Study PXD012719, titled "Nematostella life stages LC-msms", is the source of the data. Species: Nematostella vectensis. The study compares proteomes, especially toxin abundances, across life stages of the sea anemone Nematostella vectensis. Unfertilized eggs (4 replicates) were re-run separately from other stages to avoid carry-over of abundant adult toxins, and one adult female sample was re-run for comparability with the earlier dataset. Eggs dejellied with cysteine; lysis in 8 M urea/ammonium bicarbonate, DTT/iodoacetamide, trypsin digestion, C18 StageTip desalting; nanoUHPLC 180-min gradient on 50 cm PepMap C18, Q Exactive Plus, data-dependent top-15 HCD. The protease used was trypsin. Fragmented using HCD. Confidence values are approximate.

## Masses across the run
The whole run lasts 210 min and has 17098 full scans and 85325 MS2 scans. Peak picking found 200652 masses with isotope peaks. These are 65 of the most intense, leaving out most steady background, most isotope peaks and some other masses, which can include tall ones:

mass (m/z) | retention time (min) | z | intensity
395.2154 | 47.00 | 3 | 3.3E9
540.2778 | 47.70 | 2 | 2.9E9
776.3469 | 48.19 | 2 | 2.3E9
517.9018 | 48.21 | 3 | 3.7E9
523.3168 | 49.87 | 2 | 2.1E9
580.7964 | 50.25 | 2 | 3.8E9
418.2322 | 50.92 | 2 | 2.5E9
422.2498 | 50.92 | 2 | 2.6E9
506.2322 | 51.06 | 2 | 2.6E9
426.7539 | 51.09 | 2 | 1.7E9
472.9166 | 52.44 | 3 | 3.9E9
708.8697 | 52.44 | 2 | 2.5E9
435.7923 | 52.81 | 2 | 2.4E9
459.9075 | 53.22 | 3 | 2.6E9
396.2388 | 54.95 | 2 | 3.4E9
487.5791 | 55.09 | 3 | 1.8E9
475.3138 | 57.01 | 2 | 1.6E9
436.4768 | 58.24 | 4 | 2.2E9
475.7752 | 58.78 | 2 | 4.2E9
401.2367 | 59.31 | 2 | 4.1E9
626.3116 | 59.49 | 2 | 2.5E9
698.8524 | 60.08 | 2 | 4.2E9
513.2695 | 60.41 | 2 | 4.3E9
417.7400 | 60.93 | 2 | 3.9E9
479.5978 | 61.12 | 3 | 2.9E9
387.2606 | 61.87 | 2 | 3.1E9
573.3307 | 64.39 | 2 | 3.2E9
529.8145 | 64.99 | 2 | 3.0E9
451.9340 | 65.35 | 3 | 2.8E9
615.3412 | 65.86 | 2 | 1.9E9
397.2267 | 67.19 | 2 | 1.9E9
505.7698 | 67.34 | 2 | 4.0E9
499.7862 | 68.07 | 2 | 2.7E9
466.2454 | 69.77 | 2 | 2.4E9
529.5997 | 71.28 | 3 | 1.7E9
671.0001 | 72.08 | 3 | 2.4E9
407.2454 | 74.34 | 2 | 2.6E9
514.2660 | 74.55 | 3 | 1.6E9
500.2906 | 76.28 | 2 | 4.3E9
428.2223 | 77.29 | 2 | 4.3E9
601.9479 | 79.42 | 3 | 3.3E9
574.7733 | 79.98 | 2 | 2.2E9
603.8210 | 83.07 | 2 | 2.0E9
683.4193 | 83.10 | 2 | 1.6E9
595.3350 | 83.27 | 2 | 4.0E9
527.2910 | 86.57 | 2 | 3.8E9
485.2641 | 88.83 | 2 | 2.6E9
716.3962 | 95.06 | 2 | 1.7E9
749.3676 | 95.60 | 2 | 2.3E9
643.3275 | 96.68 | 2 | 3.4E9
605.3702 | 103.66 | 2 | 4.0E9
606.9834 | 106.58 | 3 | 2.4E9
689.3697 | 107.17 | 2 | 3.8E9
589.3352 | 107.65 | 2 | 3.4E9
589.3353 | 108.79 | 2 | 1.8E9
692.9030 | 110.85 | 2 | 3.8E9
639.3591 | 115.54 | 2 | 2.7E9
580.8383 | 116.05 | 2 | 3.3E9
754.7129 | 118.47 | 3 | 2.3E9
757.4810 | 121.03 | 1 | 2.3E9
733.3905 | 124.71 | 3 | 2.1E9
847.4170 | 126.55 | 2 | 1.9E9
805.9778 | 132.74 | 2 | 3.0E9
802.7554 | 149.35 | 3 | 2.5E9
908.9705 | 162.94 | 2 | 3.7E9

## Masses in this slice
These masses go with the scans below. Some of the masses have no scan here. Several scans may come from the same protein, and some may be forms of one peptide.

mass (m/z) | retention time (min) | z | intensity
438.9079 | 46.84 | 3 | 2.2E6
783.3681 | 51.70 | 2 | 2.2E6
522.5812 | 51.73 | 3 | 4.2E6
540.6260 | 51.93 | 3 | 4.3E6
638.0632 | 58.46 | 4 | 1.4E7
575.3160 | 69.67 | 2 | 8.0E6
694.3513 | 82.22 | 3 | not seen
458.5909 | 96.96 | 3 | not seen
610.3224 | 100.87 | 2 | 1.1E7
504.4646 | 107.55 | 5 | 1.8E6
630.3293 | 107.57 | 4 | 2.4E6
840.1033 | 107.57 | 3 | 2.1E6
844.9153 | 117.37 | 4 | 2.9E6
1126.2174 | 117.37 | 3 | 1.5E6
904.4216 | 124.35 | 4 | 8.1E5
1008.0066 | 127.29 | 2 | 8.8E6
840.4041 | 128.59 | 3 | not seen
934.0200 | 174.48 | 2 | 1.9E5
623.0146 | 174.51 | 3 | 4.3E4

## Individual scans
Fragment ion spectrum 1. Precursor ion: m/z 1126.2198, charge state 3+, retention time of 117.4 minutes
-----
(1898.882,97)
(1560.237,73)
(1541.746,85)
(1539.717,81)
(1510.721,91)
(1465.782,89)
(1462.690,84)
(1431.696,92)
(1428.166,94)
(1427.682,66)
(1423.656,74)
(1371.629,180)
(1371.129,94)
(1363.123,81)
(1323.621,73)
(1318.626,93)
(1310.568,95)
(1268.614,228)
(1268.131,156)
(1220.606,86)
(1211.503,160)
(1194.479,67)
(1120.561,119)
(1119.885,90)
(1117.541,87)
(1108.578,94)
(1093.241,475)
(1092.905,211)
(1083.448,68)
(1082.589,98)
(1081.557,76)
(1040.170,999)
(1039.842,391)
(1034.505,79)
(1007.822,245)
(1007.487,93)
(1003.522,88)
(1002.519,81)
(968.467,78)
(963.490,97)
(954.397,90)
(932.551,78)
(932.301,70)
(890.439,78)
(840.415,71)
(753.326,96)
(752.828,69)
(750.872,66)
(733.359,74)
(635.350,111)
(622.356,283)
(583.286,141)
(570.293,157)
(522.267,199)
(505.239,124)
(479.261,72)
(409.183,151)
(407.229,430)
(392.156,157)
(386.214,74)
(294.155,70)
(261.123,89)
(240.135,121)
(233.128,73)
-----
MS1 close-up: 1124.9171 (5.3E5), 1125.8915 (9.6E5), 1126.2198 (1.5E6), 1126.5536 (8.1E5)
Candidates, best first:
1) EKPPPYQPPSVWAFGDFGKEDGLVYYPYK via the M+2 peak	90%
Annotation:
b(2)-H2O 240.14
y(3) 407.23
y(4) 570.29
y(5) 733.36
b(7) 840.42
b(16)-NH3^2 890.44
y(8) 1002.52
y(8) iso1 1003.52
y(26)^3 1007.49
y(26)^3 iso1 1007.82
b(9) 1034.51
y(9) 1117.54
parent-NH3^3 1119.89
b(20)-H2O^2 1120.56
b(11) 1220.61
y(22)^2 1268.13
y(23)-NH3^2 1323.62
y(12) 1431.70
y(26)^2 1510.72

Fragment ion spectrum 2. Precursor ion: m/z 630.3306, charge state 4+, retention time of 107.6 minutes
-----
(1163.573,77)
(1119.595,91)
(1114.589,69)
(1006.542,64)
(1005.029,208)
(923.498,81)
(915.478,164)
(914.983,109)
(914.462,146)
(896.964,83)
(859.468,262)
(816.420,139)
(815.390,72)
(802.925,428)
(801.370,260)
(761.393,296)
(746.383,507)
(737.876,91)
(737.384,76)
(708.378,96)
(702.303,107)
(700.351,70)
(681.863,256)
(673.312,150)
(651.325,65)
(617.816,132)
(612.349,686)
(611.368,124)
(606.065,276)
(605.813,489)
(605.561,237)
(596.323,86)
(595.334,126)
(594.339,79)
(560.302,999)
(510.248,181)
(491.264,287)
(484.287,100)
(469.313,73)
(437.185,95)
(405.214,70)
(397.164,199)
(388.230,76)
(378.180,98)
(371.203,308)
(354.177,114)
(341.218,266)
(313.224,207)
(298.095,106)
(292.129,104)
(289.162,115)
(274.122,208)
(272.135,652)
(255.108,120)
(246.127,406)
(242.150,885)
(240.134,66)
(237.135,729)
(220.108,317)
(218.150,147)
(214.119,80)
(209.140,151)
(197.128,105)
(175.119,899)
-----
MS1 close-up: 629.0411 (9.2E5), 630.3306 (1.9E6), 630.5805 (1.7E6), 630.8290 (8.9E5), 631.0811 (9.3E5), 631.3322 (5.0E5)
Candidates, best first:
1) VHC(cam)LYQLLEKDFRPLDLC(cam)AK	99%
Annotation:
a(2) 209.14
y(2) 218.15
b(2) 237.14
internal QL 242.15
internal C(cam)L-CO 246.13
internal C(cam)L 274.12
internal YQ 292.13
internal HC(cam) 298.10
y(3) 378.18
b(3) 397.16
internal LYQ 405.21
internal C(cam)LY 437.19
y(4) 491.26
b(4) 510.25
y(9)^2 560.30
y(19)^4 605.56
y(19)^4 iso1 605.81
y(19)^4 iso2 606.07
y(10)^2 617.82
b(5) 673.31
y(11)^2 681.86
b(11)^2 700.35
y(12)-H2O^2 737.38
y(12)-NH3^2 737.88
y(12)^2 746.38
y(18)^3 761.39
b(6) 801.37
y(13)^2 802.93
y(7) 816.42
y(14)^2 859.47
b(7) 914.46
y(15)-NH3^2 914.98
y(15)-NH3^2 iso1 915.48
y(15)^2 923.50
y(16)^2 1005.03
y(9) 1119.60

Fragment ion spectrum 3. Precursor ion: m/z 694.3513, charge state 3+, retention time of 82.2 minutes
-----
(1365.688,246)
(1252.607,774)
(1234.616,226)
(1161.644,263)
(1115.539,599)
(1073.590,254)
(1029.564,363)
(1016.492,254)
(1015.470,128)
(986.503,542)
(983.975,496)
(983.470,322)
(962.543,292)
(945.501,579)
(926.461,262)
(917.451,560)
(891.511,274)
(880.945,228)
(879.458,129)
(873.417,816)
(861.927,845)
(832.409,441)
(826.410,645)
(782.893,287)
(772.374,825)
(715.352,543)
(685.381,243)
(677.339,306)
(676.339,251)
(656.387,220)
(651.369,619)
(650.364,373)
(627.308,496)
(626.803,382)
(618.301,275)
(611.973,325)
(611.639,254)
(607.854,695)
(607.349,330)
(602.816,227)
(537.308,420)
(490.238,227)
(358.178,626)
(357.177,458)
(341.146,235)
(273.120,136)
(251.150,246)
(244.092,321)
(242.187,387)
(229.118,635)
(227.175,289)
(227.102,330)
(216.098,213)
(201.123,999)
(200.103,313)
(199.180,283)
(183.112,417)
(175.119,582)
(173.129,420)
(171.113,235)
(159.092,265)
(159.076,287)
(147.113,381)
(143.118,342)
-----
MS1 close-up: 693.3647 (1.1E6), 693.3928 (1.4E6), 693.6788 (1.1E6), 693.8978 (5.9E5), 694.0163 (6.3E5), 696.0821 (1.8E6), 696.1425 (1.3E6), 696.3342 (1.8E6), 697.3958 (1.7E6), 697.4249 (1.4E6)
Candidates, best first:
1) LDQASAQIHELTGPGAWER via the M+2 peak	99%
Annotation:
internal AS 159.08
imm. W 159.09
y(1) 175.12
internal QA 200.10
a(2) 201.12
internal DQ-CO 216.10
b(2) 229.12
internal DQ 244.09
internal IH 251.15
b(3) 357.18
y(6)^2 358.18
y(3) 490.24
y(5) 618.30
y(11)^2 626.80
y(11)^2 iso1 627.31
y(6) 715.35
y(7) 772.37
y(14)^2 782.89
y(15)^2 826.41
y(16)^2 861.93
y(8) 873.42
y(17)-NH3^2 917.45
y(18)^2 983.47
y(18)^2 iso1 983.98
y(9) 986.50
y(10) 1115.54
y(11) 1252.61
y(12) 1365.69

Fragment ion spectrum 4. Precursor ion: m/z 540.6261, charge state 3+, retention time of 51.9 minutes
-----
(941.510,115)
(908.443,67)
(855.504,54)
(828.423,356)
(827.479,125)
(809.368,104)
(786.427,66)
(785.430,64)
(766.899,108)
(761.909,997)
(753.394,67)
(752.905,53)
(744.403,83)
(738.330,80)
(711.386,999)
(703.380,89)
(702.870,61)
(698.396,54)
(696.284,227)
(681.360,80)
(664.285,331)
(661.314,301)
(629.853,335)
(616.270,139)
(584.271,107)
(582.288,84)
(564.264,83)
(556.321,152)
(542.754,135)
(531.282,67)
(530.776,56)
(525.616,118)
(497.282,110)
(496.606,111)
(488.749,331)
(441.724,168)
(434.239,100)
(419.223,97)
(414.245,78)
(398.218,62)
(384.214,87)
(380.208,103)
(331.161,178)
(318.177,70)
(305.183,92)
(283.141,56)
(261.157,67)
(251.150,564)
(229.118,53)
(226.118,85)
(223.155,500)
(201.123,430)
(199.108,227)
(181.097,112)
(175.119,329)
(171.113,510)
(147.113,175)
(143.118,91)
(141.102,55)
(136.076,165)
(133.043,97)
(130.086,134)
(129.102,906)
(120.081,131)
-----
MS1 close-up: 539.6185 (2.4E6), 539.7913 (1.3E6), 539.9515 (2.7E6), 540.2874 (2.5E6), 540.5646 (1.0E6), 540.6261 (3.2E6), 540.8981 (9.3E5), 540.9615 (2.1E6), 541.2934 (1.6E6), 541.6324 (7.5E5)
Candidates, best first:
1) PTYFQRPENALKR	99%
Annotation:
imm. F 120.08
imm. Y 136.08
a(2) 171.11
y(1) 175.12
b(2)-H2O 181.10
b(2) 199.11
y(7)^2 414.25
y(9)^2 556.32
y(10)^2 629.85
y(11)-NH3^2 702.87
y(11)^2 711.39
y(12)-H2O^2 752.91
y(12)-NH3^2 753.39
y(12)^2 761.91
y(7) 827.48

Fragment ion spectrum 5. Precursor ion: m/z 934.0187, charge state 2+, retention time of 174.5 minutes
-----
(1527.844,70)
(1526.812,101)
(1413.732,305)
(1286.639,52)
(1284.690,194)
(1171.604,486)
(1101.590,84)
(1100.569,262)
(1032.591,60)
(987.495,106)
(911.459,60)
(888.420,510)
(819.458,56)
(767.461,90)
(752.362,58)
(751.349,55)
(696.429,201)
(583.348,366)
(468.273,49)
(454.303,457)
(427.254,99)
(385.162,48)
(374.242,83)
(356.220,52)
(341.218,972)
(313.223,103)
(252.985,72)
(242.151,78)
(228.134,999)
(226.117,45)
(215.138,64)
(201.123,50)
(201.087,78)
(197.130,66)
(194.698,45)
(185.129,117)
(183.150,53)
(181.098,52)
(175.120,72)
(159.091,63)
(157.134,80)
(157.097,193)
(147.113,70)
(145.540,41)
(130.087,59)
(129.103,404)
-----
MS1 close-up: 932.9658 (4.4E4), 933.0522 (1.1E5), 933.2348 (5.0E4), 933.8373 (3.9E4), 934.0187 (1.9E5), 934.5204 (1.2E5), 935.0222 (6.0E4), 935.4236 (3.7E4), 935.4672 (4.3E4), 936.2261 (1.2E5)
Candidates, best first:
1) (carb)-LALLEIALVHFDDLNK	90%
Annotation:
a(1) 129.10
y(1)-NH3 130.09
y(1) 147.11
b(1) 157.10
internal AL-CO 157.13
internal AL 185.13
b(2) 228.13
a(3) 313.22
b(3) 341.22
internal LLE 356.22
y(3) 374.24
internal ALLE 427.25
b(4) 454.30
b(5) 583.35
b(6) 696.43
b(7) 767.46
y(7) 888.42
y(8) 987.50
y(9) 1100.57
y(10) 1171.60
y(11) 1284.69
y(12) 1413.73
y(13) 1526.81

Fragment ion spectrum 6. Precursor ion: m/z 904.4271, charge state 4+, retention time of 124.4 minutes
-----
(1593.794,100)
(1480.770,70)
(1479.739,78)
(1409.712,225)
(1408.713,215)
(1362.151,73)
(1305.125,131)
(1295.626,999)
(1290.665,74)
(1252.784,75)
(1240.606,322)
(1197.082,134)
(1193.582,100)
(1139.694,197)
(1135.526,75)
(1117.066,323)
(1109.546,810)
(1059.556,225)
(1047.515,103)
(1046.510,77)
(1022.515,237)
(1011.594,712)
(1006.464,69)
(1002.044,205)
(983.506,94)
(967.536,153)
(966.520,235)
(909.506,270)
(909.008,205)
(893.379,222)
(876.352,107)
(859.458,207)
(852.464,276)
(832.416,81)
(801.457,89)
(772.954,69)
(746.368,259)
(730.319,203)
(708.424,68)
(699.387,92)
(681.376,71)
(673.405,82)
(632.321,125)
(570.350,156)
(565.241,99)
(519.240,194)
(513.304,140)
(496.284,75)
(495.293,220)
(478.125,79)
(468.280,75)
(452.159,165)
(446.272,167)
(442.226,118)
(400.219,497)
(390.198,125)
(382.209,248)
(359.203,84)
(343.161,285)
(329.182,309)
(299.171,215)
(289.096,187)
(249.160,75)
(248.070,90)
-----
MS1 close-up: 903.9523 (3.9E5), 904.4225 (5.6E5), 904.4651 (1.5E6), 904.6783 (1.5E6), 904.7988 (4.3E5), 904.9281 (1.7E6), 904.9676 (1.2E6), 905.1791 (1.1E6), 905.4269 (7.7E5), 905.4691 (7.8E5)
Candidates, best first:
1) VNEVC(cam)QYLESC(cam)DDADLC(cam)QYIKPIQNIAVTR	99%
Annotation:
internal NIA 299.17
b(3) 343.16
b(4) 442.23
y(4) 446.27
internal C(cam)QY 452.16
internal SC(cam)DD 478.13
internal C(cam)QYL 565.24
y(10)^2 570.35
y(6) 673.41
y(12)^2 708.42
b(6) 730.32
y(7) 801.46
y(14)^2 852.46
b(7)-NH3 876.35
b(7) 893.38
y(15)^2 909.01
y(15)^2 iso1 909.51
y(16)^2 966.52
y(17)^2 1002.04
b(8) 1006.46
y(9) 1011.59
y(18)^2 1059.56
y(19)^2 1117.07
b(9) 1135.53
y(10) 1139.69
y(20)^2 1197.08
y(21)^2 1240.61
y(11) 1252.78
y(22)^2 1305.13

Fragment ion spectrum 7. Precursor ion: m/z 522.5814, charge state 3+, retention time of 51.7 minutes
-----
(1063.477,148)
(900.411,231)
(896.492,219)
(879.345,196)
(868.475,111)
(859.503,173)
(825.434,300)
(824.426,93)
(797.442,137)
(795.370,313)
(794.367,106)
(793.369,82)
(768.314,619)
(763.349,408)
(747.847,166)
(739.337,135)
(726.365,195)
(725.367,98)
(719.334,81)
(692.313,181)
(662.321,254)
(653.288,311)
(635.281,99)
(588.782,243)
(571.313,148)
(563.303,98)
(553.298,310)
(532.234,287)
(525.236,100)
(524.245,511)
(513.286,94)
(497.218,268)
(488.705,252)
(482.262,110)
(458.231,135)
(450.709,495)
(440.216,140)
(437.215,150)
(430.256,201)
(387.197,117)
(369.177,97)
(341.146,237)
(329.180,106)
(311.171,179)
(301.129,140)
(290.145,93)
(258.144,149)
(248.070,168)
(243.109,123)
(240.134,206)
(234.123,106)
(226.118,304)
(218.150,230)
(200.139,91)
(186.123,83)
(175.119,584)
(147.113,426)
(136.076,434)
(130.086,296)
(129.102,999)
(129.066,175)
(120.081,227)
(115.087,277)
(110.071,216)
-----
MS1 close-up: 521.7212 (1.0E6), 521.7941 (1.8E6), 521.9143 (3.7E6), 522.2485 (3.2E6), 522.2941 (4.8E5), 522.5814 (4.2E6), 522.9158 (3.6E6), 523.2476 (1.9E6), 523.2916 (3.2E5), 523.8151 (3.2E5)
Candidates, best first:
1) AGNFLYHAC(cam)TQQR	99%
Annotation:
imm. H 110.07
imm. F 120.08
b(2) 129.07
imm. Y 136.08
y(1) 175.12
b(3) 243.11
y(7)^2 450.71
y(8)^2 532.23
y(9)^2 588.78
y(10)^2 662.32
y(5) 692.31
y(11)^2 719.33
y(12)-NH3^2 739.34
y(12)^2 747.85
y(6) 763.35
y(7) 900.41
y(8) 1063.48

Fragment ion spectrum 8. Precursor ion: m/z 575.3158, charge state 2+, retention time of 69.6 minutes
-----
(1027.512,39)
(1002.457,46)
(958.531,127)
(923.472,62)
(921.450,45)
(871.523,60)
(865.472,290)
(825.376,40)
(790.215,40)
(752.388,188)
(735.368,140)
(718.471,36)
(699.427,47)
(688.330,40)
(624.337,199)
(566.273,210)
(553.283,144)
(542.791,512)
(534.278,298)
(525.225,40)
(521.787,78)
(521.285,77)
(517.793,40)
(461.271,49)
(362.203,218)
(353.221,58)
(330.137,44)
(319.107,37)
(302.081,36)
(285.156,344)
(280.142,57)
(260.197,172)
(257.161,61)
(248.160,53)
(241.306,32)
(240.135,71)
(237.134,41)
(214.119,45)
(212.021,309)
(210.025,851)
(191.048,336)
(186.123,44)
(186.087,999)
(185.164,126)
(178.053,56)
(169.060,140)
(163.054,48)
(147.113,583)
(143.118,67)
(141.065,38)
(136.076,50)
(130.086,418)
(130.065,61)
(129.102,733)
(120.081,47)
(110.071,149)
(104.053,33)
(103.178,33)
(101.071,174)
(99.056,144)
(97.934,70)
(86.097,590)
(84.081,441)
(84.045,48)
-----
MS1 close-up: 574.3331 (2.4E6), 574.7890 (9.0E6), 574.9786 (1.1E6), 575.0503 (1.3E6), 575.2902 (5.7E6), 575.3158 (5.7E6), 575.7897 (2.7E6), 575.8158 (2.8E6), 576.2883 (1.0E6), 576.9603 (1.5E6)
Candidates, best first:
1) ANVLQYVNTK	99%
Annotation:
imm. Q-NH3 84.05
imm. K-NH3 84.08
imm. L/I 86.10
imm. Q 101.07
y(1)-H2O 129.10
y(1)-NH3 130.09
imm. Y 136.08
y(1) 147.11
b(2)-NH3 169.06
b(2) 186.09
internal NV-CO 186.12
internal NV 214.12
y(2) 248.16
a(3) 257.16
b(3) 285.16
y(3) 362.20
y(4) 461.27
y(5) 624.34
y(6)-NH3 735.37
y(6) 752.39
y(7) 865.47

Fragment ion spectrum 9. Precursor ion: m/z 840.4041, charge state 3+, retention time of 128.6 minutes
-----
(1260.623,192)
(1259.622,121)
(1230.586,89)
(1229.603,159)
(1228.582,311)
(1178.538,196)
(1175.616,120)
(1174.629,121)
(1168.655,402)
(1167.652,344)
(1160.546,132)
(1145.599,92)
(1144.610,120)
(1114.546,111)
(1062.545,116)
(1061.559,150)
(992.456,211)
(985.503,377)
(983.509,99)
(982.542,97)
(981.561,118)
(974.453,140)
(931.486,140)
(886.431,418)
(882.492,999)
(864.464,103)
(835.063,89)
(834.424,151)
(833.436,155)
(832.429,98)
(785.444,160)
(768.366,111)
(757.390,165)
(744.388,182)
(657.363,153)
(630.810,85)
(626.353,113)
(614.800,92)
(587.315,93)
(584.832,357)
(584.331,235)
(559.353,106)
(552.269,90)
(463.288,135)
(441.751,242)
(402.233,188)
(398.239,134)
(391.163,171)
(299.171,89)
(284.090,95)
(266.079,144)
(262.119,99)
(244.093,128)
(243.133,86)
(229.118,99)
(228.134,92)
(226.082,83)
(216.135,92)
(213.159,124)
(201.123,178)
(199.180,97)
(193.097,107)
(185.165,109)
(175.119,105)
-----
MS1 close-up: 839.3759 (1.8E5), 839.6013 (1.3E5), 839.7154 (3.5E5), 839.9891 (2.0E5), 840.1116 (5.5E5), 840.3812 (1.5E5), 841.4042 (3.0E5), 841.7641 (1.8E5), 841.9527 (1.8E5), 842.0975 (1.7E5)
Candidates, best first:
1) ETFDKLEEWLNEVEMYSTKK	90%
Annotation:
y(4) 463.29
y(10)^2 614.80
y(5) 626.35
y(6) 757.39
y(7) 886.43
b(8)-H2O 974.45
y(8) 985.50
b(8) 992.46
y(9) 1114.55
b(9) 1178.54
y(10) 1228.58

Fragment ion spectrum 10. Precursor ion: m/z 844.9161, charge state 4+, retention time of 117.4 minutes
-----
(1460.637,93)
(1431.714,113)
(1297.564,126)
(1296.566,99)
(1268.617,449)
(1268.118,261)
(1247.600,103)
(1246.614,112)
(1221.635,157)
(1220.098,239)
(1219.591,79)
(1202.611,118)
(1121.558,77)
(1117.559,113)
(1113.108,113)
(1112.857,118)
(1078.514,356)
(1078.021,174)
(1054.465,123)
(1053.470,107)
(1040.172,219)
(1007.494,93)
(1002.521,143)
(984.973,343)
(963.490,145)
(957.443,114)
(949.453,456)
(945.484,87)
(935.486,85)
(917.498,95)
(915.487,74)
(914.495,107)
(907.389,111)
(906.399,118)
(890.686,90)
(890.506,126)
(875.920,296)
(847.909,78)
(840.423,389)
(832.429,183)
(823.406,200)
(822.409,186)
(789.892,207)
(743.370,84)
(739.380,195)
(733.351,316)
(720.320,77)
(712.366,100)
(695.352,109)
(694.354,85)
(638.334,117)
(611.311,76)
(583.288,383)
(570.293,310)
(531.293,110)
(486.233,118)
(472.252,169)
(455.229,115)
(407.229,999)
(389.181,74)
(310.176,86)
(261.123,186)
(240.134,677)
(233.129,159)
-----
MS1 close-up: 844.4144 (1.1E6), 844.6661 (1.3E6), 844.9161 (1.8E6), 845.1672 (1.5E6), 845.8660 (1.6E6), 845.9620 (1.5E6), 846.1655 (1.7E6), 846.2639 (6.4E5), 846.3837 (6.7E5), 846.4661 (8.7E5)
Candidates, best first:
1) EKPPPYQPPSVWAFGDFGKEDGLVYYPYK via the M+2 peak	99%
Annotation:
internal PY-CO 233.13
b(2)-H2O 240.13
internal PY 261.12
y(2) 310.18
internal PYQ 389.18
y(3) 407.23
internal PPPY 455.23
internal PPYQ 486.23
b(5)-H2O 531.29
y(4) 570.29
internal PPPYQ 583.29
internal PPSVWA 638.33
b(6)-H2O 694.35
b(6)-H2O iso1 695.35
b(6) 712.37
y(5) 733.35
b(13)^2 739.38
y(13)^2 789.89
b(7)-H2O 822.41
b(7)-NH3 823.41
y(6) 832.43
b(7) 840.42
y(15)^2 875.92
y(16)^2 949.45
y(17)^2 984.97
y(8) 1002.52
y(26)^3 1007.49
y(18)^2 1078.02
y(18)^2 iso1 1078.51
y(9) 1117.56
b(10) 1121.56
b(11)-H2O 1202.61
y(21)^2 1219.59
y(21)^2 iso1 1220.10
y(10) 1246.61
y(22)^2 1268.12
y(22)^2 iso1 1268.62
y(12) 1431.71

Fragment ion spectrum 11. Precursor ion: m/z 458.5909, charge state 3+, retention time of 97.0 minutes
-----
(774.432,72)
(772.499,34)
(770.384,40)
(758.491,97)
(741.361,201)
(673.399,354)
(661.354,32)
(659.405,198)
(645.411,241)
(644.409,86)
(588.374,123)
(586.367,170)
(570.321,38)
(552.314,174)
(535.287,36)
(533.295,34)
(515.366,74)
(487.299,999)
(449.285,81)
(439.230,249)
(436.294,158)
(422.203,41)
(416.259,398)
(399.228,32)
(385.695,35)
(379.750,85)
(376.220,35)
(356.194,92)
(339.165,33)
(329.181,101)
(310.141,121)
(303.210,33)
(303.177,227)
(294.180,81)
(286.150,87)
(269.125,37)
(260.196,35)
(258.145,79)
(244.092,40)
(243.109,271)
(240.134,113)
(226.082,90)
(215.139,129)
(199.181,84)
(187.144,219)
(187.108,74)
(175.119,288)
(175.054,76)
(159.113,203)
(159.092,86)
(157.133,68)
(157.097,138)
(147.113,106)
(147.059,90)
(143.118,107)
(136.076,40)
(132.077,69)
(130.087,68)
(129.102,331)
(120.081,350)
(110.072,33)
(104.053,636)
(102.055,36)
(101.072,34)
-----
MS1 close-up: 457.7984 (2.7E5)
Candidates, best first:
1) NQLTLMSVALQR	99%
Annotation:
imm. Q 101.07
imm. M 104.05
internal SV-CO 159.11
y(1) 175.12
internal SV 187.11
internal LT-CO 187.14
internal LT 215.14
b(2)-NH3 226.08
internal SVA-H2O 240.13
b(2) 243.11
internal SVA 258.15
y(2)-NH3 286.15
y(2) 303.18
b(3)-NH3 339.17
b(3) 356.19
y(3) 416.26
b(4)-H2O 439.23
y(4) 487.30
b(5)-H2O 552.31
b(5) 570.32
y(5) 586.37
y(6) 673.40
b(7)-H2O 770.38

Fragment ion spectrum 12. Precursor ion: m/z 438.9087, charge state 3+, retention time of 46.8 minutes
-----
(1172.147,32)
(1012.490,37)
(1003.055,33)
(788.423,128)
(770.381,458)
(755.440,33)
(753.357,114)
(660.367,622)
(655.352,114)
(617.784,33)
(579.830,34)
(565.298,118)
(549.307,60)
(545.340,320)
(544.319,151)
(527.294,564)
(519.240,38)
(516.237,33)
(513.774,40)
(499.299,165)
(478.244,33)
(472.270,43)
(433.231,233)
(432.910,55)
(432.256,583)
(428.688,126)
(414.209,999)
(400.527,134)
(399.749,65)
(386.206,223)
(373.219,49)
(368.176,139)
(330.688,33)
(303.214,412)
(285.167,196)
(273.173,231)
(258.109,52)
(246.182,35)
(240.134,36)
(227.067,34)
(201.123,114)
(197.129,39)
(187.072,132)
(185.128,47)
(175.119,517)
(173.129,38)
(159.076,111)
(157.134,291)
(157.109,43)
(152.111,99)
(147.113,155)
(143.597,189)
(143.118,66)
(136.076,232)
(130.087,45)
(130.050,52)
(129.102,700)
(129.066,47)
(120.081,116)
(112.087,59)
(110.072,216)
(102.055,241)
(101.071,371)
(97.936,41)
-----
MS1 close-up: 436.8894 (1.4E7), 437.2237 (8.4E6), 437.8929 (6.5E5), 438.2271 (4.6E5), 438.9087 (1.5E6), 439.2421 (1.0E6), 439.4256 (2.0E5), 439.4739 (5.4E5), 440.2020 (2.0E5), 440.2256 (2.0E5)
Candidates, best first:
1) RQELQDIEKR	99%
Annotation:
imm. Q 101.07
imm. E 102.06
imm. R-NH3 112.09
y(2)-NH3^2 143.60
y(2)^2 152.11
y(1)-H2O 157.11
y(1) 175.12
internal QE 258.11
y(4)^2 273.17
b(2) 285.17
y(2) 303.21
y(5)^2 330.69
y(6)-NH3^2 386.21
b(3) 414.21
y(3) 432.26
parent-H2O^3 432.91
parent-NH3^3 433.23
a(4) 499.30
b(4) 527.29
y(4) 545.34
b(5) 655.35
y(5) 660.37
b(6)-NH3 753.36
b(6) 770.38
y(6) 788.42

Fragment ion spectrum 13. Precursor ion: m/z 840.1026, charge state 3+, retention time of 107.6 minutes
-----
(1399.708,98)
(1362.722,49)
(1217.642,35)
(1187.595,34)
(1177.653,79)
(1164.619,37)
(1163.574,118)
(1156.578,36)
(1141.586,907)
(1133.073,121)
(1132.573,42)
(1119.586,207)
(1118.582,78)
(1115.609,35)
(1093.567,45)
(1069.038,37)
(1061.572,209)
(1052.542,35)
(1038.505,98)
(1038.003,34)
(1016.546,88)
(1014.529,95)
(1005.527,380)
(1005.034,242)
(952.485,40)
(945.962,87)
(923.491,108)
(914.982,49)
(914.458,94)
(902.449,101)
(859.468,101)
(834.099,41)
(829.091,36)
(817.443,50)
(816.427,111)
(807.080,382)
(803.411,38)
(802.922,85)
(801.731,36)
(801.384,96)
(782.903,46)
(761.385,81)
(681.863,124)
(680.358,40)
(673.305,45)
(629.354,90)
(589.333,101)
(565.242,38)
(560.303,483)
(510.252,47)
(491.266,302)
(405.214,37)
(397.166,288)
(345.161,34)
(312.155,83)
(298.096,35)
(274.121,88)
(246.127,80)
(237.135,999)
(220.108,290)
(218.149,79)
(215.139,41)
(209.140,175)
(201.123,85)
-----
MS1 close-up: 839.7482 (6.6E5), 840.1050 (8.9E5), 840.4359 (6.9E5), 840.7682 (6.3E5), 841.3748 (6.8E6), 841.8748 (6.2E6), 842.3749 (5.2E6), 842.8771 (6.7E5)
Same neutral mass as scan 2, in a different charge state and at about the same time. Shared peaks include scan 2's y(7), y(9), y(9)^2, y(11)^2, y(13)^2, y(14)^2, y(15)^2 and y(16)^2.
Candidates, best first:
1) VHC(cam)LYQLLEKDFRPLDLC(cam)AK	99%
Annotation:
y(2)-NH3 201.12
a(2) 209.14
y(2) 218.15
b(2) 237.14
internal C(cam)L-CO 246.13
internal C(cam)L 274.12
internal HC(cam) 298.10
internal LC(cam)A 345.16
b(3) 397.17
internal LYQ 405.21
y(4) 491.27
b(4) 510.25
y(9)^2 560.30
internal C(cam)LYQ 565.24
b(5) 673.31
y(11)^2 681.86
b(6) 801.38
y(13)^2 802.92
y(19)^3 807.08
y(7) 816.43
parent-H2O^3 834.10
y(14)^2 859.47
b(7) 914.46
y(15)-NH3^2 914.98
y(15)^2 923.49
y(16)^2 1005.03
b(16)-H2O^2 1005.53
b(16)^2 1014.53
y(17)^2 1061.57
y(9) 1119.59
y(18)-H2O^2 1132.57
y(18)-NH3^2 1133.07
y(18)^2 1141.59
b(9) 1156.58
y(11) 1362.72
b(11) 1399.71

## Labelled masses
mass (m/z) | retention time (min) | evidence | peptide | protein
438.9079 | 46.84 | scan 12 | RQELQDIEKR | v1g190699
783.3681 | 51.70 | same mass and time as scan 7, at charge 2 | AGNFLYHAC(cam)TQQR | v1g190699
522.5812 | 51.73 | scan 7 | AGNFLYHAC(cam)TQQR | v1g190699
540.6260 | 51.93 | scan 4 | PTYFQRPENALKR | v1g190699
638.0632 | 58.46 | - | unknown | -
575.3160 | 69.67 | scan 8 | ANVLQYVNTK | v1g190699
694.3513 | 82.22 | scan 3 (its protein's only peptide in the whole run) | LDQASAQIHELTGPGAWER via the M+2 peak | Dynamin-like GTPase OPA1, mitochondrial (A7S7A7) (rests on one peptide)
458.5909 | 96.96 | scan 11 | NQLTLMSVALQR | v1g190699
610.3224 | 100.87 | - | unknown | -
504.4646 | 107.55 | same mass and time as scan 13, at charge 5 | VHC(cam)LYQLLEKDFRPLDLC(cam)AK | v1g190699
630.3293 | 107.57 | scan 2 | VHC(cam)LYQLLEKDFRPLDLC(cam)AK | v1g190699
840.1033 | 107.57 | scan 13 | VHC(cam)LYQLLEKDFRPLDLC(cam)AK | v1g190699
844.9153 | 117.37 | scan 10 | EKPPPYQPPSVWAFGDFGKEDGLVYYPYK via the M+2 peak | Uncharacterized protein (A7SJ78)
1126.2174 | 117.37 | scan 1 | EKPPPYQPPSVWAFGDFGKEDGLVYYPYK via the M+2 peak | Uncharacterized protein (A7SJ78)
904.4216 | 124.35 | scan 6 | VNEVC(cam)QYLESC(cam)DDADLC(cam)QYIKPIQNIAVTR | v1g190699
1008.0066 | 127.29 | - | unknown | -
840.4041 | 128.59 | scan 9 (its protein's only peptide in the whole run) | ETFDKLEEWLNEVEMYSTKK | small monomeric GTPase (A7S1E6) (rests on one peptide)
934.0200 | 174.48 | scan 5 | (carb)-LALLEIALVHFDDLNK | Uncharacterized protein (A7SJ78)
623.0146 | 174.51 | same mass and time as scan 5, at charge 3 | (carb)-LALLEIALVHFDDLNK | Uncharacterized protein (A7SJ78)

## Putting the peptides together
- Scans 1, 5 and 10: 2 peptides of Uncharacterized protein (NEMVEDRAFT_v1g245614, A7SJ78). These scans cover residues 115-130 and 198-226 of its 485 residues.
- Scans 2, 4, 6, 7, 8, 11, 12 and 13: 7 peptides of Eukaryotic translation initiation factor 3 subunit A (v1g190699, A7SK48). These scans cover residues 2-14, 294-306, 385-444, 527-538 and 631-640 of its 953 residues.